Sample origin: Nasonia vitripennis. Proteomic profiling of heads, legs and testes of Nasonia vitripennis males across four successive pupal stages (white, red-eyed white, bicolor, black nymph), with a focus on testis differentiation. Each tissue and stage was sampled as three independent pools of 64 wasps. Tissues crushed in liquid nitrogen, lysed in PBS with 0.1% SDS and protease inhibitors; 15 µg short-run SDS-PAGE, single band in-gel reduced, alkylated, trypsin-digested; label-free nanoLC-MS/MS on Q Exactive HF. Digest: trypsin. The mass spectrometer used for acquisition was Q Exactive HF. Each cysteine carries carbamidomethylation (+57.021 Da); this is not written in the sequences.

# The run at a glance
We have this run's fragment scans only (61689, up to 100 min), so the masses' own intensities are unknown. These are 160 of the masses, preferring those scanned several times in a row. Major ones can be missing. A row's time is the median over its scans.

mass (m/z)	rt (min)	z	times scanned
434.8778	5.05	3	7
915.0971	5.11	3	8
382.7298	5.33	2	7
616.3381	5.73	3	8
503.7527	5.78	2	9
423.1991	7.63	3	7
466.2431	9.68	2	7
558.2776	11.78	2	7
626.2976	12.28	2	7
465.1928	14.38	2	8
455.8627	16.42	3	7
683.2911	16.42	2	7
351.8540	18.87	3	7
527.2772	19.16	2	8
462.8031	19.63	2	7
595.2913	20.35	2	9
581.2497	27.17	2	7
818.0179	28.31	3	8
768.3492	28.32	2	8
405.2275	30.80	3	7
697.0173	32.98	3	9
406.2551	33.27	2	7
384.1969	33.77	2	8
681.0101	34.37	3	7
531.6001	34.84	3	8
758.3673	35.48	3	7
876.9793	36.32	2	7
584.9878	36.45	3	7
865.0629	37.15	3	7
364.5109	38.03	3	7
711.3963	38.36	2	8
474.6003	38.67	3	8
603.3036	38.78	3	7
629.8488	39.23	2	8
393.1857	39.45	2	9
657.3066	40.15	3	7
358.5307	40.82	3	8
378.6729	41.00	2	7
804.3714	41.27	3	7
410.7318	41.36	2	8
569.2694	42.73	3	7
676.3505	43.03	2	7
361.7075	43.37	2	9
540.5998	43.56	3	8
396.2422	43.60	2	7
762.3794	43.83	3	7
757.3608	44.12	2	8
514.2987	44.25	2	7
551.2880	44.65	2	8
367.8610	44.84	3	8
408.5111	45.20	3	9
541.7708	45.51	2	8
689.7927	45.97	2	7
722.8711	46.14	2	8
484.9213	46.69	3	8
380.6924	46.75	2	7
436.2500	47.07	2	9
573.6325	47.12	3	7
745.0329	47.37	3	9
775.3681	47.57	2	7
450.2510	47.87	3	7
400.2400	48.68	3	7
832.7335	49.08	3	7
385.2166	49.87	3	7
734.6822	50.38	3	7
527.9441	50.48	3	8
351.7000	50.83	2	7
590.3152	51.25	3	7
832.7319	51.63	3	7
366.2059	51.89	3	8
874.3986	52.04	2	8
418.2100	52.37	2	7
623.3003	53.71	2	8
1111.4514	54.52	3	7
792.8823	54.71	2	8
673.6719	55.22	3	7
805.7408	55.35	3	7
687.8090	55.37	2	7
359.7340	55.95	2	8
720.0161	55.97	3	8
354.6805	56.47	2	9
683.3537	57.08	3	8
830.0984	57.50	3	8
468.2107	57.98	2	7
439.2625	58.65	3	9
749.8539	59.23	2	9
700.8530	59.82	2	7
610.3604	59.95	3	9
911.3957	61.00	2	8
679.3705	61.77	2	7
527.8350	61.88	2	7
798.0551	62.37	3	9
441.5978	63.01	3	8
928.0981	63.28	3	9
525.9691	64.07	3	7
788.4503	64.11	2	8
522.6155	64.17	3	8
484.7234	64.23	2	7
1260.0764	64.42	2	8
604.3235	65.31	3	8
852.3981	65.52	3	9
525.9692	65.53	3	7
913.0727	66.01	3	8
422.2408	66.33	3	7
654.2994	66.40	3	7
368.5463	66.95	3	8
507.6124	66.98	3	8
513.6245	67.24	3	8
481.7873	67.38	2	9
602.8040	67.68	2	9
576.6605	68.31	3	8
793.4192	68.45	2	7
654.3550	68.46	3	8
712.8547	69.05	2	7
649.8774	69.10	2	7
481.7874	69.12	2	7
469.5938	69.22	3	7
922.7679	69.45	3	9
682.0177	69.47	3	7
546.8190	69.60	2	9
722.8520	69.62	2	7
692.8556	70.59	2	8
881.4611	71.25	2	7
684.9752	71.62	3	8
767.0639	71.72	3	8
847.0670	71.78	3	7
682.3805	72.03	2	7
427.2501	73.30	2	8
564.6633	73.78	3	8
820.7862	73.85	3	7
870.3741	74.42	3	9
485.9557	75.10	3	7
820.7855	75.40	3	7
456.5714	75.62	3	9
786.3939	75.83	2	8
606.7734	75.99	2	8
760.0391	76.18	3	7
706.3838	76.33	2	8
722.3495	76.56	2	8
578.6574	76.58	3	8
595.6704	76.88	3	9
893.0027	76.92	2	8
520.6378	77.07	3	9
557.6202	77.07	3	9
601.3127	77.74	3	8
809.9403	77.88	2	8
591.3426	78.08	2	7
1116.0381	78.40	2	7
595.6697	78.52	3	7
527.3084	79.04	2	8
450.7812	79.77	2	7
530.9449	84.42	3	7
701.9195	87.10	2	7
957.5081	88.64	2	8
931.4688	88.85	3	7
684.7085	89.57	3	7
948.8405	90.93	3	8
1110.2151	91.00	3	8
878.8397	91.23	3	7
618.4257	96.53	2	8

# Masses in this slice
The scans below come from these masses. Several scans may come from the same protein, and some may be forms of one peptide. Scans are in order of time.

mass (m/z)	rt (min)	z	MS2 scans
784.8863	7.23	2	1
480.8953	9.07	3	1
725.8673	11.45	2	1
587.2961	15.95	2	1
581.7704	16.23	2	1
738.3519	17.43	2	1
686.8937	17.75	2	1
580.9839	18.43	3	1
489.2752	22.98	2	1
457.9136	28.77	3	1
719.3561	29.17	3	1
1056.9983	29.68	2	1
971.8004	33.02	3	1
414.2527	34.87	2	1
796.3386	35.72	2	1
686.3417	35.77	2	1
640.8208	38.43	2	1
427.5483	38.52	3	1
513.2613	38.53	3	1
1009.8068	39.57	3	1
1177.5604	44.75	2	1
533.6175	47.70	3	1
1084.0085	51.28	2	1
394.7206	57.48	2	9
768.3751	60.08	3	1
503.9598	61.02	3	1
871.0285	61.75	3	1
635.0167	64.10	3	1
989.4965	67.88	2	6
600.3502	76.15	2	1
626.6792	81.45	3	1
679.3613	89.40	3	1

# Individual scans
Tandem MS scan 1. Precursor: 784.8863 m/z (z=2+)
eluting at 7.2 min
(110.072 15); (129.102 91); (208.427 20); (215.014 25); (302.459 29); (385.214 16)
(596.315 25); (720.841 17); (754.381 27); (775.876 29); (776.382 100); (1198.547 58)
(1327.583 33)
Peptide call: KIEGGAGSDASPNHTK
Reliability: probable
Source protein: LIM zinc-binding domain-containing protein (A0A7M7QIR6)
Peak identities:
ion	m/z
precursor-NH3(2+)	776.382
y1-H2O	129.102
y13	1198.547
y14	1327.583
precursor-H2O(2+)	775.876
y7	754.381
y5	596.315
y15(2+)	720.841
y3	385.214
Imm-H	110.072

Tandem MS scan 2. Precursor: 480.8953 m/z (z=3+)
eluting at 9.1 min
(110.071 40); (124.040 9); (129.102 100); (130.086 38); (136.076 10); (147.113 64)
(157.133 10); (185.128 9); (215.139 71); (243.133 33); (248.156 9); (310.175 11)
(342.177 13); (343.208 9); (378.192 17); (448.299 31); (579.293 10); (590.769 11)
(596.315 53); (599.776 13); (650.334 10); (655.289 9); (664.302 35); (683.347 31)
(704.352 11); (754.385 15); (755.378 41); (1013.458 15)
Peptide call: IEGGAGSDASPNHTK
Reliability: secure
Source protein: LIM zinc-binding domain-containing protein (A0A7M7QIR6)
Peak identities:
ion	m/z
y1-H2O	129.102
a2	215.139
y1	147.113
y5	596.315
Imm-H	110.071
y1-NH3	130.086
y14(2+)	664.302
b2	243.133
y6	683.347
y10	1013.458
y7	754.385
y6(2+)	342.177
y13(2+)	599.776
y13-H2O(2+)	590.769
y5-NH3	579.293
y14-H2O(2+)	655.289

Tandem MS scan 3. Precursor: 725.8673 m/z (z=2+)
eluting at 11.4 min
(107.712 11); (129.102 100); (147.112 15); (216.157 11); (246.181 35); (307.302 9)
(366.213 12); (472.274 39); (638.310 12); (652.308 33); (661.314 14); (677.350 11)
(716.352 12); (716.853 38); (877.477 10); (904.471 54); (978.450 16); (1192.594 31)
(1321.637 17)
Peptide call: not identified

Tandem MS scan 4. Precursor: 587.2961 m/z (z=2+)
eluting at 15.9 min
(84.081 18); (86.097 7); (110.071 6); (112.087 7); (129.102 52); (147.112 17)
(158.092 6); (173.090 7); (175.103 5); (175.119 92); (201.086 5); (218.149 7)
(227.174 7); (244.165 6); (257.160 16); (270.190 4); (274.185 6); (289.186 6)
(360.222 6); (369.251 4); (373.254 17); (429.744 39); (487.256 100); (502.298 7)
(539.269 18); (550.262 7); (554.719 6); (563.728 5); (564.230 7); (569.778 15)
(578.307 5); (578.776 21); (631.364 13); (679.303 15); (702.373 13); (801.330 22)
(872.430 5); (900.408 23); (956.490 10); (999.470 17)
Peptide call: AEDRAEEVVR
Reliability: secure
Source protein: LIM zinc-binding domain-containing protein (A0A7M7QIR6)
Peak identities:
ion	m/z
y8(2+)	487.256
y1	175.119
y7(2+)	429.744
b8	900.408
b7	801.330
precursor-NH3(2+)	578.776
b9	999.470
y3	373.254
y2-NH3	257.160
y6	702.373
y8-NH3	956.490
y4	502.298
Imm-R-NH3	112.087
a2	173.090
y1-NH3	158.092
y2	274.185
b2	201.086

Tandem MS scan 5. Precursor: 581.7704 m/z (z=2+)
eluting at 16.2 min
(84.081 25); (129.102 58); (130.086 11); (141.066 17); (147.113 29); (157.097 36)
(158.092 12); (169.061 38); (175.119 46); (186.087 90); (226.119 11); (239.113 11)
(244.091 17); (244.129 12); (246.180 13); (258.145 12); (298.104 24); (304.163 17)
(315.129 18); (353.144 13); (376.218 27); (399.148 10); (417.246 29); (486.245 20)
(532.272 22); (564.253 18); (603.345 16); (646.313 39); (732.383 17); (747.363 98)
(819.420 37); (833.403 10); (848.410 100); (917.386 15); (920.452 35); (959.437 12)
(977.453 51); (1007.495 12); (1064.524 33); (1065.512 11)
Peptide call: ANETTNDIER
Reliability: secure
Source protein: LIM zinc-binding domain-containing protein (A0A7M7QIR6)
Peak identities:
ion	m/z
y7	848.410
y6	747.363
b2	186.087
y8	977.453
y1	175.119
y5	646.313
b2-NH3	169.061
y3	417.246
b3-NH3	298.104
y4	532.272
b3	315.129
y2	304.163
internal-NE	244.091
y8-H2O	959.437
a2	158.092
b4-NH3	399.148

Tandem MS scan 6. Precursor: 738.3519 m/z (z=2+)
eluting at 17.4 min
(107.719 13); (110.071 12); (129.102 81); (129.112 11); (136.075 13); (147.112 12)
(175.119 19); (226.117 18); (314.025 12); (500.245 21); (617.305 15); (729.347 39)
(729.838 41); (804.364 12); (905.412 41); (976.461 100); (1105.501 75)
Peptide call: AGNKEATEEELER
Reliability: secure
Source protein: Cullin-4A (100119803, A0A7M7LJA9)
Peak identities:
ion	m/z
y8	976.461
y9	1105.501
precursor-NH3(2+)	729.838
y7	905.412
precursor-H2O(2+)	729.347
b5	500.245
y1	175.119
y10(2+)	617.305
y6	804.364
Imm-R	129.112

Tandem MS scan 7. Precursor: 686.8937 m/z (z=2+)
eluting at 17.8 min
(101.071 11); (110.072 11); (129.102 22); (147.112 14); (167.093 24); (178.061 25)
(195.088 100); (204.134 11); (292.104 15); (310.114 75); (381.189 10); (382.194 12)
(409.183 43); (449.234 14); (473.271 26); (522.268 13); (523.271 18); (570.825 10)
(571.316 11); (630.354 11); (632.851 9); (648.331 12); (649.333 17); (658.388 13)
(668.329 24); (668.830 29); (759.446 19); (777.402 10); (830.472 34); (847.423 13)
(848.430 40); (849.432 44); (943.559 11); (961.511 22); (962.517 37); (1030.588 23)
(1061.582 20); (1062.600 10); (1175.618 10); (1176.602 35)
Peptide call: ITQSLATGKPGTAK
Reliability: secure
Source protein: Cullin-4A (100119803, A0A7M7LJA9)
Peak identities:
ion	m/z
y9	830.472
y5	473.271
y11	1030.588
y1-H2O	129.102
y1	147.112
y7	658.388
Imm-Q	101.071
y12-NH3(2+)	571.316
y13(2+)	630.354
y10	943.559
y12-H2O(2+)	570.825

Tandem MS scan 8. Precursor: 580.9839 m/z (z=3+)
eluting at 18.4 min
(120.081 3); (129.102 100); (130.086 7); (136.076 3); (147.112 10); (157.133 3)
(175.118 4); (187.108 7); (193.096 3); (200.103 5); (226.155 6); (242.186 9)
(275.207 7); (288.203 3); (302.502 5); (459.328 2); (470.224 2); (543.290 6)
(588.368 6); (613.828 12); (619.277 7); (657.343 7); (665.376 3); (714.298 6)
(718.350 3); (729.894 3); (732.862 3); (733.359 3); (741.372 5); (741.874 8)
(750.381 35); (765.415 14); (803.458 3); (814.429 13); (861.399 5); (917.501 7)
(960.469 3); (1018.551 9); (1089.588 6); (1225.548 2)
Peptide call: IKWSHATNSQEALKK
Reliability: secure
Source protein: Menorin-like domain-containing protein (100115541, A0A7M7ILL9)
Peak identities:
ion	m/z
y1-H2O	129.102
y13(2+)	750.381
y14(2+)	814.429
y11(2+)	613.828
y1	147.112
b2	242.186
y9	1018.551
y13-NH3(2+)	741.874
y12(2+)	657.343
y8	917.501
y2	275.207
y1-NH3	130.086
y14(3+)	543.290
y10	1089.588
y5	588.368
y13-H2O(2+)	741.372
y7	803.458
y4	459.328

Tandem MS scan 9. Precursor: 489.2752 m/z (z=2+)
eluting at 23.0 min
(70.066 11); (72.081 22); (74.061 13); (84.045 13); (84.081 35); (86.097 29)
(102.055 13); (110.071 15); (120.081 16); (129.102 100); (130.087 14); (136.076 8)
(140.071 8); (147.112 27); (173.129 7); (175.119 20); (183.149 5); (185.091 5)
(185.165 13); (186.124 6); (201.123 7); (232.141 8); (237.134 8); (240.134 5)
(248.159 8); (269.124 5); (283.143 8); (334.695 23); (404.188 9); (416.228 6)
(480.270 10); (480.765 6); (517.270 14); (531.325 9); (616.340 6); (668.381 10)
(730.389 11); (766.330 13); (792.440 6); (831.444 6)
Peptide call: ERPISFTK
Reliability: probable
Source protein: LIM zinc-binding domain-containing protein (A0A7M7QIR6)
Peak identities:
ion	m/z
y1-H2O	129.102
Imm-K-NH3	84.081
Imm-L/I	86.097
y1	147.112
Imm-F	120.081
y1-NH3	130.087
Imm-T	74.061
a1	102.055
Imm-E-H2O	84.045
Imm-P	70.066
b6	730.389
precursor-H2O(2+)	480.270
y2	248.159
precursor-NH3(2+)	480.765
b7	831.444
b7(2+)	416.228
b2-NH3	269.124
b4-NH3(2+)	240.134

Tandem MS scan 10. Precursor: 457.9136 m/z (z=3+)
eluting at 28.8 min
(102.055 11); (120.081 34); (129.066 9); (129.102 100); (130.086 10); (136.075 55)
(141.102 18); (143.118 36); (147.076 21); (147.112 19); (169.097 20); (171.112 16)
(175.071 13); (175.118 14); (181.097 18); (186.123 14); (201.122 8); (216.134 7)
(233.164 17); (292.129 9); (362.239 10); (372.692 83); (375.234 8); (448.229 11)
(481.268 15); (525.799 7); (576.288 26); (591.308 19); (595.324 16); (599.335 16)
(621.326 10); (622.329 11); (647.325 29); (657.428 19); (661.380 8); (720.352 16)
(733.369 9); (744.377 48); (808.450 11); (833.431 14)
Peptide call: SSFNKFDALSKK
Reliability: secure
Source protein: LIM zinc-binding domain-containing protein (A0A7M7QIR6)
Peak identities:
ion	m/z
y1-H2O	129.102
Imm-F	120.081
a2	147.076
y1	147.112
y10(2+)	599.335
b2	175.071
y7	808.450
y3	362.239
y1-NH3	130.086
y6	661.380
y9(2+)	525.799

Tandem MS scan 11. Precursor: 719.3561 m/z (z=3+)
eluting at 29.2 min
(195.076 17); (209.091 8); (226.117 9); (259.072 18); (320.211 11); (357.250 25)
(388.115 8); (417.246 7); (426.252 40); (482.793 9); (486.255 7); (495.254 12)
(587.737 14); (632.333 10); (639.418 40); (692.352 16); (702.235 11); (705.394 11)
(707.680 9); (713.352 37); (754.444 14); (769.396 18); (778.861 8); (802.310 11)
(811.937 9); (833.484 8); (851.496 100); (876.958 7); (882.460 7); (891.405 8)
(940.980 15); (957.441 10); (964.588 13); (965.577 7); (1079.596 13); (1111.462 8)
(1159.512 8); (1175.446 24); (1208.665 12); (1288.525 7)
Peptide call: QM[+15.9949]EENATKEDLPDGPKPLK
Reliability: secure
Source protein: LIM zinc-binding domain-containing protein (A0A7M7QIR6)
Peak identities:
ion	m/z
y8	851.496
y6	639.418
y8(2+)	426.252
precursor-H2O(3+)	713.352
y3	357.250
b10-NH3	1175.446
b2-NH3	259.072
y17(2+)	940.980
b10-H2O(2+)	587.737
y7	754.444
y10	1079.596
y9	964.588
internal-PDGPK	495.254
b6-NH3	702.235
b7-H2O	802.310
y6(2+)	320.211
y9(2+)	482.793
y15(2+)	811.937
y8-H2O	833.484
b3-NH3	388.115
b16-H2O(2+)	891.405
b11-NH3	1288.525
internal-KEDL	486.255
y8-H2O(2+)	417.246

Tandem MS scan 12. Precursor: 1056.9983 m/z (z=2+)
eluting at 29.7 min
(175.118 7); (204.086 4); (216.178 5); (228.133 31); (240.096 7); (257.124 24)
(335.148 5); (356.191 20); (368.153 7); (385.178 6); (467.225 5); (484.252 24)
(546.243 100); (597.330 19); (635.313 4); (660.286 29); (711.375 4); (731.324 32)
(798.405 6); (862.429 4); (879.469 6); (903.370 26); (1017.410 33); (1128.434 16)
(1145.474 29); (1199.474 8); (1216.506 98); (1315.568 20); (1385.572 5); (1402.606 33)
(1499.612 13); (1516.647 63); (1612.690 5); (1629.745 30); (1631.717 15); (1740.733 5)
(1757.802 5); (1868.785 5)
Peptide call: VQQQLNSVAQNGDANPNCR
Reliability: secure
Source protein: LIM zinc-binding domain-containing protein (A0A7M7QIR6)
Peak identities:
ion	m/z
y4	546.243
y11	1216.506
y14	1516.647
y13	1402.606
y9	1017.410
y6	731.324
b2	228.133
y15	1629.745
y10	1145.474
y5	660.286
y8	903.370
internal-QQ	257.124
b4	484.252
b3	356.191
y12	1315.568
b5	597.330
y10-NH3	1128.434
y14-NH3	1499.612
y11-NH3	1199.474
y1	175.118
internal-QQQ	385.178
b8-H2O	879.469
b7	798.405
y16	1757.802
y13-NH3	1385.572
y2	335.148
b4-NH3	467.225
b6	711.375

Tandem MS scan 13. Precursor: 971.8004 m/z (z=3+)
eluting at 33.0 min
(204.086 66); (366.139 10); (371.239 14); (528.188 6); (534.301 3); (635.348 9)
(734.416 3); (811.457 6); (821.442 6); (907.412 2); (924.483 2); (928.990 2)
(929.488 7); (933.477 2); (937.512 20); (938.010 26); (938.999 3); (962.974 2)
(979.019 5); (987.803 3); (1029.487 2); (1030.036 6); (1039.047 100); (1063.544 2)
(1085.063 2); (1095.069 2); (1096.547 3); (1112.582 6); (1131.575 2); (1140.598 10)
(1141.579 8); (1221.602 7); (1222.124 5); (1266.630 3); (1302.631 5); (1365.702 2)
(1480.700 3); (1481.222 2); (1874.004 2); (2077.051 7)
Peptide call: VIQDQKVNQSVTYPVR carrying about 1038 Da of N-glycan of unsettled composition, taking the precursor as the M+1 isotope peak
Reliability: probable
Source protein: Menorin-like domain-containing protein (100115541, A0A7M7ILL9)
Peak identities:
ion	m/z
Y1(2+)	1039.047
ox HexNAc	204.086
Y0(2+) M+1	938.010
Y0(2+)	937.512
y3	371.239
b10	1140.598
ox HexHexNAc	366.139
y5	635.348
Y3(2+)	1221.602
b7	811.457
y7	821.442
ox Hex2HexNAc	528.188
Y4(2+)	1302.631
y4	534.301
y6	734.416
Y0	1874.004
y9	1063.544

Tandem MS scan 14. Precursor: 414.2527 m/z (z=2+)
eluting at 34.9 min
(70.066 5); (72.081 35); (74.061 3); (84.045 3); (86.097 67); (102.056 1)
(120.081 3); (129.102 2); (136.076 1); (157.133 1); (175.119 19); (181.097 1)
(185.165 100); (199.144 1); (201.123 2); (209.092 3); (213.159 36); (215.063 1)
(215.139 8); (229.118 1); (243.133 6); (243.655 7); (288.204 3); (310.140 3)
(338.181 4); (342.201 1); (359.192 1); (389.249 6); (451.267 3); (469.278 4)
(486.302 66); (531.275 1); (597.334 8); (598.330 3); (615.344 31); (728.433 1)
Peptide call: VLQ[+0.9840]KNPK
Reliability: favoured
Source protein: Cullin-4A (100119803, A0A7M7LJA9), if the peptide is right
Peak identities:
ion	m/z
a2	185.165
Imm-L/I	86.097
y4	486.302
b2	213.159
Imm-V	72.081
y5	615.344
internal-LQ[+0.9840]-CO	215.139
y4(2+)	243.655
internal-LQ[+0.9840]	243.133
Imm-P	70.066
y4-NH3	469.278
y1-H2O	129.102
y6	728.433
b3	342.201

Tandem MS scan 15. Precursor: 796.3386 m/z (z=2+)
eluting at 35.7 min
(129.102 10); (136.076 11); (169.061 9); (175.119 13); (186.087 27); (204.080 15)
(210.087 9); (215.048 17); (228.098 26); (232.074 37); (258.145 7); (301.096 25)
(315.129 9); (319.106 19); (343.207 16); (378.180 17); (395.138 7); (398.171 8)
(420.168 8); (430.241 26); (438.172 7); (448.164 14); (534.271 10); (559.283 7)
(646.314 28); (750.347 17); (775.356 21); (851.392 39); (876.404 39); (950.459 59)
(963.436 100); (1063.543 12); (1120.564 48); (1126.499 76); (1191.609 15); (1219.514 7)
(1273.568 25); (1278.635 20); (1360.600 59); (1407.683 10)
Peptide call: ACSFYSTESESPAR
Reliability: secure
Source protein: LIM zinc-binding domain-containing protein (A0A7M7QIR6)
Peak identities:
ion	m/z
y9	963.436
y10	1126.499
y12	1360.600
y8	876.404
b2	232.074
y6	646.314
y4	430.241
b3-H2O	301.096
y11	1273.568
y7	775.356
b3	319.106
y3	343.207
a2	204.080
b4-H2O	448.164
y1	175.119
Imm-Y	136.076
internal-SFY	398.171
internal-CSF	395.138
y5	559.283

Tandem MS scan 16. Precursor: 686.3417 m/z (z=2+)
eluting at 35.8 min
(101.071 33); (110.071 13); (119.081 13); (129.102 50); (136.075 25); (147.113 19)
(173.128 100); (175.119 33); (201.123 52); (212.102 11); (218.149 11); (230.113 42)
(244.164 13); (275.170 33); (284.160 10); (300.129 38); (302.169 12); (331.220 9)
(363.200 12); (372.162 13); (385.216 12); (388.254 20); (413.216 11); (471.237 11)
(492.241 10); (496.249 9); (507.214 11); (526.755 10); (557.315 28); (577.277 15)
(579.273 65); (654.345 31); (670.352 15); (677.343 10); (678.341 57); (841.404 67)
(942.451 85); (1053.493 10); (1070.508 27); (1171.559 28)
Peptide call: SLTQTYVSETSR
Reliability: secure
Source protein: LIM zinc-binding domain-containing protein (A0A7M7QIR6)
Peak identities:
ion	m/z
a2	173.128
y8	942.451
y7	841.404
y5	579.273
y6	678.341
b2	201.123
internal-TQ	230.113
Imm-Q	101.071
y1	175.119
y10	1171.559
y9	1070.508
Imm-Y	136.075
y10-H2O(2+)	577.277
b3	302.169
y3	363.200
internal-TQ-H2O	212.102
y9-H2O(2+)	526.755
b3-H2O	284.160
y9-NH3	1053.493
y4	492.241

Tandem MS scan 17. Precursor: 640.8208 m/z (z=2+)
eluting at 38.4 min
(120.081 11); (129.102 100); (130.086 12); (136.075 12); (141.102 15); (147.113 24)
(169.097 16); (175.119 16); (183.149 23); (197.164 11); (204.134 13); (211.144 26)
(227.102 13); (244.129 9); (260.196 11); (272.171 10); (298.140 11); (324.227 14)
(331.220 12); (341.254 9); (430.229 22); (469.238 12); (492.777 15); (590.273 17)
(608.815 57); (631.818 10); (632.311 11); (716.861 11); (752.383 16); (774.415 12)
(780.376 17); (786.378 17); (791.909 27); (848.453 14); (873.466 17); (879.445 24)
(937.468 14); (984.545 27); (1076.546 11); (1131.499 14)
Peptide call: ASDKVEDEFLK
Reliability: probable
Source protein: LIM zinc-binding domain-containing protein (A0A7M7QIR6)
Peak identities:
ion	m/z
y1-H2O	129.102
y1	147.113
y7	879.445
y6	780.376
y1-NH3	130.086
precursor-NH3(2+)	632.311
Imm-F	120.081
y2	260.196
precursor-H2O(2+)	631.818

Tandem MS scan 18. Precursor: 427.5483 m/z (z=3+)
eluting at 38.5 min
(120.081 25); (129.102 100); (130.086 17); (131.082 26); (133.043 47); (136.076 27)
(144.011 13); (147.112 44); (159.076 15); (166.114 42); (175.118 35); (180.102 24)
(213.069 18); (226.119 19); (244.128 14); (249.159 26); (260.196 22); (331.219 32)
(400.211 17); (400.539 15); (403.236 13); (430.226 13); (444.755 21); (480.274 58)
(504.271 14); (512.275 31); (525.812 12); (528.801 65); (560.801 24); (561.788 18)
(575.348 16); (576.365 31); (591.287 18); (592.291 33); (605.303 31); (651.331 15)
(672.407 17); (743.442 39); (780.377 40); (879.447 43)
Same neutral mass as scan 17, in a different charge state and at about the same time. Shared peaks include that scan's y1, y2, y6 and y7.
Peptide call: ASDKVEDEFLK
Reliability: probable
Source protein: LIM zinc-binding domain-containing protein (A0A7M7QIR6)
Peak identities:
ion	m/z
y1-H2O	129.102
y1	147.112
y7	879.447
y6	780.377
y10(2+)	605.303
a2	131.082
Imm-F	120.081
y2	260.196
y9(2+)	561.788
y1-NH3	130.086
b2	159.076
y5	651.331
y8(2+)	504.271
internal-SDKV	430.226

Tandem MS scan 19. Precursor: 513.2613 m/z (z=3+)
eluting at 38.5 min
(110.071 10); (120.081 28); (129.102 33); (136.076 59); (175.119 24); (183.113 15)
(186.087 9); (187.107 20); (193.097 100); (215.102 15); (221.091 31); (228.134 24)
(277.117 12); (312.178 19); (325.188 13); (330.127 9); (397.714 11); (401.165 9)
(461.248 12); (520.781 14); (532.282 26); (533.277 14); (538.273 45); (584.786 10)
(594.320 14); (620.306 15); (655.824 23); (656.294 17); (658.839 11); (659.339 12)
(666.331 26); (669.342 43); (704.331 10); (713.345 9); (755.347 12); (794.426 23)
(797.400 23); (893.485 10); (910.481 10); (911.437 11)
Peptide call: INAAEEIQHATNAR
Reliability: secure
Source protein: LIM zinc-binding domain-containing protein (A0A7M7QIR6)
Peak identities:
ion	m/z
y6	669.342
y5	532.282
b2	228.134
y1	175.119
y7	797.400
y12(2+)	655.824
y11(2+)	620.306
y4	461.248
y10(2+)	584.786
Imm-H	110.071
y8	910.481
y13-NH3(2+)	704.331
internal-AEE	330.127
internal-AAEE	401.165

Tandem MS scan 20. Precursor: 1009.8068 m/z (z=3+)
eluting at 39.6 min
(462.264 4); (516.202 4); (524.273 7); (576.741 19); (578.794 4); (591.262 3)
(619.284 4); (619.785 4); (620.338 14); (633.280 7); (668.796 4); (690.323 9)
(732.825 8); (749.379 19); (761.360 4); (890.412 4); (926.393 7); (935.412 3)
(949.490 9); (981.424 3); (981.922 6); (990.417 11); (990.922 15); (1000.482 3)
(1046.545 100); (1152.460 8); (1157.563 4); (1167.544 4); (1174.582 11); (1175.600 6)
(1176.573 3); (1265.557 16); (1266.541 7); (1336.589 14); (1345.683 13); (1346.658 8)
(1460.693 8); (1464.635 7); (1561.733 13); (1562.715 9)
Peptide call: TTNHHVAEM[+15.9949]DIAQTDGNQPSIESASSLR via the M+2 peak
Reliability: secure
Source protein: LIM zinc-binding domain-containing protein (A0A7M7QIR6)
Peak identities:
ion	m/z
y10	1046.545
b10(2+)	576.741
y7	749.379
b11	1265.557
b18(2+) M+1	990.922
y6	620.338
b12	1336.589
y15	1561.733
y13	1345.683
b18(2+)	990.417
y9	949.490
b6	690.323
b13(2+)	732.825
b10	1152.460
y14	1460.693
b17(2+)	926.393
b11(2+)	633.280
b13	1464.635
b18-NH3(2+)	981.922
b12(2+)	668.796
y4	462.264
y11-NH3	1157.563
y11-H2O(2+)	578.794
b8	890.412
b7	761.360
b5	591.262
b18-H2O(2+)	981.424

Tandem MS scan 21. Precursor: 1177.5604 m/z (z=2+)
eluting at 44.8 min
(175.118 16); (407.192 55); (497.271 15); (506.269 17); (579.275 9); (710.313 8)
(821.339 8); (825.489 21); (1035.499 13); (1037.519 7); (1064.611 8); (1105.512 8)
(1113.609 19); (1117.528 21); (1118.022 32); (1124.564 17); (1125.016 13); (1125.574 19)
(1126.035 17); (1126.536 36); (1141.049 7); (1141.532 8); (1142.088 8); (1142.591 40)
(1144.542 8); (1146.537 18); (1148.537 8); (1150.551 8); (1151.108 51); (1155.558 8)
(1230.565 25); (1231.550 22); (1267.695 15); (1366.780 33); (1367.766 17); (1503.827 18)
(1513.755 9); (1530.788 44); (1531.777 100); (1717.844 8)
Peptide call: no peptide assigned

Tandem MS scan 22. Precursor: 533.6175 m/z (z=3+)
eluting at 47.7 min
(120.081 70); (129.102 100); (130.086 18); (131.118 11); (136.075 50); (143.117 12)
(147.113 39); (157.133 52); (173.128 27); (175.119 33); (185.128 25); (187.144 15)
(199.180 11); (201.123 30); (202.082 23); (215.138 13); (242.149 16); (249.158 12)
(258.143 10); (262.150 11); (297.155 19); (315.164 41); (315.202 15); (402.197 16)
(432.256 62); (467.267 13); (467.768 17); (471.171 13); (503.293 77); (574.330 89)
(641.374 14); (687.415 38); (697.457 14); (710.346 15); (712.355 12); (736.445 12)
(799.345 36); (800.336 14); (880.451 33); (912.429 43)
Peptide call: AEKPDEEILAAGISR
Reliability: secure
Source protein: LIM zinc-binding domain-containing protein (A0A7M7QIR6)
Peak identities:
ion	m/z
y6	574.330
y5	503.293
y4	432.256
b8	912.429
y7	687.415
b7	799.345
y1	175.119
internal-AGI	242.149
internal-PDEE	471.171
y2	262.150
internal-GIS	258.143

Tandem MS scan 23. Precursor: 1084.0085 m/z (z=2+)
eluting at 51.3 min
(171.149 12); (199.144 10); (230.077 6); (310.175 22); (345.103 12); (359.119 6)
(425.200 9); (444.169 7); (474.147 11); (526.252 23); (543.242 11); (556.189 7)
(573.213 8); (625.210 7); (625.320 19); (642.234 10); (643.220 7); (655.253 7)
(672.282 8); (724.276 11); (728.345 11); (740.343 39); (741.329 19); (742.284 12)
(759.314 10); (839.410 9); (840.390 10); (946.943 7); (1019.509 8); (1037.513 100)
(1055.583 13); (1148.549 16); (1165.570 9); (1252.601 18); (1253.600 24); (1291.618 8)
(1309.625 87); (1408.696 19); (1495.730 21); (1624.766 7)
Peptide call: VVDNDESVGSQPTVDVTDYK
Reliability: secure
Source protein: LIM zinc-binding domain-containing protein (A0A7M7QIR6)
Peak identities:
ion	m/z
y9	1037.513
y12	1309.625
y6	740.343
y11 M+1	1253.600
y4	526.252
y2	310.175
y14	1495.730
y13	1408.696
y5	625.320
y11	1252.601
y10-NH3	1148.549
a2	171.149
internal-DND	345.103
b7-NH3	742.284
b5	543.242
internal-DNDE	474.147
b7	759.314
b2	199.144
y7	839.410
y3	425.200
y10	1165.570
y9-H2O	1019.509
y12-H2O	1291.618
b6	672.282
y15	1624.766
b6-NH3	655.253
internal-VDND	444.169
internal-DN	230.077
internal-NDE	359.119

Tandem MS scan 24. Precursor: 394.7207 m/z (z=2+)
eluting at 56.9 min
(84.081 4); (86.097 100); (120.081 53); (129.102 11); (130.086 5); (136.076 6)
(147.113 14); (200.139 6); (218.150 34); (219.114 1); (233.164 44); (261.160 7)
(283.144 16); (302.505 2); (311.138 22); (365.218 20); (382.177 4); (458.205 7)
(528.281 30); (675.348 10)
Peptide call: unknown

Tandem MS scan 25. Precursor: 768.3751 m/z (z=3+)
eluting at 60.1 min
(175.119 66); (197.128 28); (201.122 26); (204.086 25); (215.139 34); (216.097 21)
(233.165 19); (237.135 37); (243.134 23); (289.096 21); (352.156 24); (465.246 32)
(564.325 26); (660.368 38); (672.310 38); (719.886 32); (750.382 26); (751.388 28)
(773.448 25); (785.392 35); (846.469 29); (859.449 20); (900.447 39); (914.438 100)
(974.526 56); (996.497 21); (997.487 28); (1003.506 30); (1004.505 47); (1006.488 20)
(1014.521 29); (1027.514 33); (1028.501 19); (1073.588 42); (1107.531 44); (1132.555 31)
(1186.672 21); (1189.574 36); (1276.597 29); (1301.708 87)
Peptide call: RPSAEMIEISGEDDLSNVNVK
Reliability: probable
Source protein: LIM zinc-binding domain-containing protein (A0A7M7QIR6)
Peak identities:
ion	m/z
b8	914.438
y6	660.368
b6	672.310
b2-NH3	237.135
y11	1189.574
b7	785.392
b9	1027.514
y10	1132.555
y9	1003.506
y12	1276.597
y7	773.448

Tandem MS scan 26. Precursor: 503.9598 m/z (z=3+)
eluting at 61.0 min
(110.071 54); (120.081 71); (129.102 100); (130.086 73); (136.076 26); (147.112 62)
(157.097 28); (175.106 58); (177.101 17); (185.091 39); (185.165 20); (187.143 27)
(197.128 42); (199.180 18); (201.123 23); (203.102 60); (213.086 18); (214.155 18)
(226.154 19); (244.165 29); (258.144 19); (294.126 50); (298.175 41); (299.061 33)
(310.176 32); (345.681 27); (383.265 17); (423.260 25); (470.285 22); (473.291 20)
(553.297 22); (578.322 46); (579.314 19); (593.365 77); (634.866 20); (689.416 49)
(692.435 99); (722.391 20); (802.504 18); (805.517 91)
Peptide call: QLLSEHITSILQK
Reliability: secure
Source protein: Cullin-4A (100119803, A0A7M7LJA9)
Peak identities:
ion	m/z
y1-H2O	129.102
y1-NH3	130.086
y1	147.112
Imm-H	110.071
y6	689.416
y10(2+)	578.322
b6-H2O(2+)	345.681
y8(2+)	470.285
b5-H2O	553.297
y11(2+)	634.866
y2-NH3	258.144
a2	214.155
y7	802.504

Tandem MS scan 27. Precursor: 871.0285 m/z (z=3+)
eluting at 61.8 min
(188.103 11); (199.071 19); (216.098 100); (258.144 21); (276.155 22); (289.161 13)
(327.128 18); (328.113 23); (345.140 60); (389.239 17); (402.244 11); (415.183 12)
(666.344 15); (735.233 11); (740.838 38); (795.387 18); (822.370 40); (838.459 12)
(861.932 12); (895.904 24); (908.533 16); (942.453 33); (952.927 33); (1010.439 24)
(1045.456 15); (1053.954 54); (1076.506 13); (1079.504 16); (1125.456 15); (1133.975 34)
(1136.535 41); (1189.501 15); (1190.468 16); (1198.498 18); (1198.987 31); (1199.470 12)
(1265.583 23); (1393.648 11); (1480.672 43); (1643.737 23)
Peptide call: TNECSDNFYSQEGHFENYLEK
Reliability: secure
Source protein: LIM zinc-binding domain-containing protein (A0A7M7QIR6)
Peak identities:
ion	m/z
b2	216.098
b3	345.140
y17(2+)	1053.954
y12	1480.672
y9	1136.535
y13(2+)	822.370
y12(2+)	740.838
y18(2+)	1133.975
y7	942.453
y15(2+)	952.927
y16(2+)	1010.439
y14(2+)	895.904
y10	1265.583
b3-NH3	328.113
y13	1643.737
y2	276.155
y2-H2O	258.144
b2-NH3	199.071
b3-H2O	327.128
y6	795.387
y19(2+)	1198.498
y3	389.239
y5	666.344
y18-NH3(2+)	1125.456
y11	1393.648
a2	188.103

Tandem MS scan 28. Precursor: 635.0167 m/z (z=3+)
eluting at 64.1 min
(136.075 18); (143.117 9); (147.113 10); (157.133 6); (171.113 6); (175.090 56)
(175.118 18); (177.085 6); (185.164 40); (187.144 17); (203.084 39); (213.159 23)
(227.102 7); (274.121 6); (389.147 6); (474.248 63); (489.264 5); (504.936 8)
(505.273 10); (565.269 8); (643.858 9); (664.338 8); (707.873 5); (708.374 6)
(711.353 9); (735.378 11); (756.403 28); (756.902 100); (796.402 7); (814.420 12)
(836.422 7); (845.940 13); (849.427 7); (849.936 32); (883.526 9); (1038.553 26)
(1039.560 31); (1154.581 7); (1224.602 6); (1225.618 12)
Peptide call: LVVAVDGHNDPLALNVEK
Reliability: probable
Source protein: Division abnormally delayed protein (A0A7M7GC76)
Peak identities:
ion	m/z
a2	185.164
b15-NH3(2+)	756.403
b2	213.159
y16(2+)	845.940
y1	147.113
y13(2+)	711.353
y8	883.526
y15(2+)	796.402
y4	489.264

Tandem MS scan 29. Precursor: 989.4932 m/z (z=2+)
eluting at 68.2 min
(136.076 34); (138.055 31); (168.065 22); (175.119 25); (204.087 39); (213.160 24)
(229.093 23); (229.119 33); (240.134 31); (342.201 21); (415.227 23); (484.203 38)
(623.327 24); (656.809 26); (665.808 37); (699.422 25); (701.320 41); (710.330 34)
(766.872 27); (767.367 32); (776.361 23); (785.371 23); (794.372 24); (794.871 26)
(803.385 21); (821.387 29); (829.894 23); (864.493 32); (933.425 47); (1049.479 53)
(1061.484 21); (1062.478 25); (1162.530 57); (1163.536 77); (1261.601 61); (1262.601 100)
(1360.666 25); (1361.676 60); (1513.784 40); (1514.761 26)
Peptide call: ESGIDIVVTQGDESLQER via the M+3 peak
Reliability: probable
Source protein: LIM zinc-binding domain-containing protein (A0A7M7QIR6)
Peak identities:
ion	m/z
y11 M+1	1262.601
y10 M+1	1163.536
y11	1261.601
y12 M+1	1361.676
y10	1162.530
y8	933.425
b5-H2O	484.203
y1	175.119
y12	1360.666
y9	1061.484

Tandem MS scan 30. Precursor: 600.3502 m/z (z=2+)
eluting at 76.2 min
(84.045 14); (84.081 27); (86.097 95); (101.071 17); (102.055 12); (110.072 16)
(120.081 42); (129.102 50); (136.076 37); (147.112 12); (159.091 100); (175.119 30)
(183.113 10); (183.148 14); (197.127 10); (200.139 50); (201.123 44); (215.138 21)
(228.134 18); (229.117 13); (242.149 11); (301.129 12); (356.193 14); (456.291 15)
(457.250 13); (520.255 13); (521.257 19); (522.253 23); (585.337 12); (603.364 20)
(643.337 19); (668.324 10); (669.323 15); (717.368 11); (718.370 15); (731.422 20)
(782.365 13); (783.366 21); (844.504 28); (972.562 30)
Peptide call: NIQLQFPALR
Reliability: secure
Source protein: Protein NDRG3 (A0A7M7ITQ4)
Peak identities:
ion	m/z
Imm-L/I	86.097
a2	200.139
Imm-F	120.081
y8	972.562
y1	175.119
y7	844.504
y6	731.422
y5	603.364
b2	228.134
Imm-Q	101.071
y4	456.291
Imm-Q-NH3	84.045
b3	356.193

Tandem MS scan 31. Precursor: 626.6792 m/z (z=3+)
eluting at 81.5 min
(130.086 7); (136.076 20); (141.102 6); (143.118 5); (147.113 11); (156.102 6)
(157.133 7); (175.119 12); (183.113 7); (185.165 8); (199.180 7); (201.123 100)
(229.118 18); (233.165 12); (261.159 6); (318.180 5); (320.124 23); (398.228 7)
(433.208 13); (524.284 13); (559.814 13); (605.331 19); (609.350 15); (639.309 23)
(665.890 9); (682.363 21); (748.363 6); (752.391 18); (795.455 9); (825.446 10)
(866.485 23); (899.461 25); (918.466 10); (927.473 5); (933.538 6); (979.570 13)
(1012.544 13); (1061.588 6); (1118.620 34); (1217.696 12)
Peptide call: RVNPTNLALFIDSYVR
Reliability: secure
Source protein: Protein NDRG3 (A0A7M7ITQ4)
Peak identities:
ion	m/z
y7	899.461
b8	866.485
y5	639.309
b6	682.363
Imm-Y	136.076
y6	752.391
b9	979.570
y4	524.284
y8	1012.544
y1	175.119
b7	795.455
b7(2+)	398.228
Probable second peptide in the scan: DIDGFLVGGASLKPDFVK (3+), giving y1 147.113, b2 229.118, y5 605.331, y8 933.538, y11 1118.620, y12 1217.696

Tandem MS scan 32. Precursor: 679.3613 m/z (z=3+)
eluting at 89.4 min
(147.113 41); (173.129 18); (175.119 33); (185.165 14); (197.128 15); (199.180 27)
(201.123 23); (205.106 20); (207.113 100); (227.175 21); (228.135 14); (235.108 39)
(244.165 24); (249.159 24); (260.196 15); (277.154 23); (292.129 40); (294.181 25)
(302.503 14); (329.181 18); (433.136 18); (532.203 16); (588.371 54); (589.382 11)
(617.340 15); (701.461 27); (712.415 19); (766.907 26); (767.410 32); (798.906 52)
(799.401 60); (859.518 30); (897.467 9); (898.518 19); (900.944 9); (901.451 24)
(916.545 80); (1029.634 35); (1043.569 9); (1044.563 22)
Peptide call: GDMEVFTQVLGGTLGSAILK
Reliability: probable
Source protein: Acyl-coenzyme A oxidase (A0A7M7G294)
Peak identities:
ion	m/z
y10	916.545
y6	588.371
y1	147.113
y11	1029.634
y9	859.518
y7	701.461
y10-H2O	898.518
b4	433.136
internal-TQV	329.181
b5	532.203
y2	260.196
internal-LGG	228.135

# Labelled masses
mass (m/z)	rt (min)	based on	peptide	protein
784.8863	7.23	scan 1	KIEGGAGSDASPNHTK	LIM zinc-binding domain-containing protein (A0A7M7QIR6)
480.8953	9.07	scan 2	IEGGAGSDASPNHTK	LIM zinc-binding domain-containing protein (A0A7M7QIR6)
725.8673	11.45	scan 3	no label	-
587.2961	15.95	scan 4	AEDRAEEVVR	LIM zinc-binding domain-containing protein (A0A7M7QIR6)
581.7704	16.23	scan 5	ANETTNDIER	LIM zinc-binding domain-containing protein (A0A7M7QIR6)
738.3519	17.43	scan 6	AGNKEATEEELER	Cullin-4A (A0A7M7LJA9)
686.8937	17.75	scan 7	ITQSLATGKPGTAK	Cullin-4A (A0A7M7LJA9)
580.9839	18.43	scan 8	IKWSHATNSQEALKK	Menorin-like domain-containing protein (A0A7M7ILL9)
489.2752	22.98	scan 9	ERPISFTK	LIM zinc-binding domain-containing protein (A0A7M7QIR6)
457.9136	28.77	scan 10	SSFNKFDALSKK	LIM zinc-binding domain-containing protein (A0A7M7QIR6)
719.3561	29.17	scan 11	QM[+15.9949]EENATKEDLPDGPKPLK	LIM zinc-binding domain-containing protein (A0A7M7QIR6)
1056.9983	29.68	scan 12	VQQQLNSVAQNGDANPNCR	LIM zinc-binding domain-containing protein (A0A7M7QIR6)
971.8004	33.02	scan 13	VIQDQKVNQSVTYPVR carrying about 1038 Da of N-glycan of unsettled composition, taking the precursor as the M+1 isotope peak	Menorin-like domain-containing protein (A0A7M7ILL9)
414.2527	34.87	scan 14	VLQ[+0.9840]KNPK (uncertain)	Cullin-4A (A0A7M7LJA9), if the peptide is right
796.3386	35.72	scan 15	ACSFYSTESESPAR	LIM zinc-binding domain-containing protein (A0A7M7QIR6)
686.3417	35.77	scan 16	SLTQTYVSETSR	LIM zinc-binding domain-containing protein (A0A7M7QIR6)
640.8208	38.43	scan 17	ASDKVEDEFLK	LIM zinc-binding domain-containing protein (A0A7M7QIR6)
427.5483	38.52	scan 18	ASDKVEDEFLK	LIM zinc-binding domain-containing protein (A0A7M7QIR6)
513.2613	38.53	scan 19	INAAEEIQHATNAR	LIM zinc-binding domain-containing protein (A0A7M7QIR6)
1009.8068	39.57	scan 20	TTNHHVAEM[+15.9949]DIAQTDGNQPSIESASSLR via the M+2 peak	LIM zinc-binding domain-containing protein (A0A7M7QIR6)
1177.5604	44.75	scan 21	no label	-
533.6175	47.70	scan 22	AEKPDEEILAAGISR	LIM zinc-binding domain-containing protein (A0A7M7QIR6)
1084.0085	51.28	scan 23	VVDNDESVGSQPTVDVTDYK	LIM zinc-binding domain-containing protein (A0A7M7QIR6)
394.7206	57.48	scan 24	no label	-
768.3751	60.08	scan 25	RPSAEMIEISGEDDLSNVNVK	LIM zinc-binding domain-containing protein (A0A7M7QIR6)
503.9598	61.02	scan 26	QLLSEHITSILQK	Cullin-4A (A0A7M7LJA9)
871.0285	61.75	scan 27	TNECSDNFYSQEGHFENYLEK	LIM zinc-binding domain-containing protein (A0A7M7QIR6)
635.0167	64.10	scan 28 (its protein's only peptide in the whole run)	LVVAVDGHNDPLALNVEK	Division abnormally delayed protein (A0A7M7GC76) (rests on one peptide)
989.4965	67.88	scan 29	ESGIDIVVTQGDESLQER via the M+3 peak	LIM zinc-binding domain-containing protein (A0A7M7QIR6)
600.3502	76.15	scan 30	NIQLQFPALR	Protein NDRG3 (A0A7M7ITQ4)
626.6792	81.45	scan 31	RVNPTNLALFIDSYVR	Protein NDRG3 (A0A7M7ITQ4)
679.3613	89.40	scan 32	GDMEVFTQVLGGTLGSAILK	Acyl-coenzyme A oxidase (A0A7M7G294)

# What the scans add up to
- Scans 1, 2, 4, 5, 9, 10, 11, 12, 15, 16, 17, 18, 19, 20, 22, 23, 25, 27 and 29: 18 peptides of LIM zinc-binding domain-containing protein (A0A7M7QIR6). These scans cover residues 399-432, 451-489, 541-556, 595-627, 756-767, 782-800, 917-926, 998-1005, 1066-1079, 1107-1121, 1235-1244, 1257-1275, 1315-1325 and 1350-1377 of its 1511 residues.
- Scans 6, 7 and 26: 3 peptides of Cullin-4A (100119803, A0A7M7LJA9). These scans cover residues 81-94, 346-358 and 472-484 of its 815 residues. Scan 14 may belong here too.
- Scans 8 and 13: 2 peptides of Menorin-like domain-containing protein (100115541, A0A7M7ILL9). These scans cover residues 38-52 and 206-221 of its 315 residues.
- Scans 30 and 31: 2 peptides of Protein NDRG3 (A0A7M7ITQ4). These scans cover residues 149-158 and 358-373 of its 519 residues.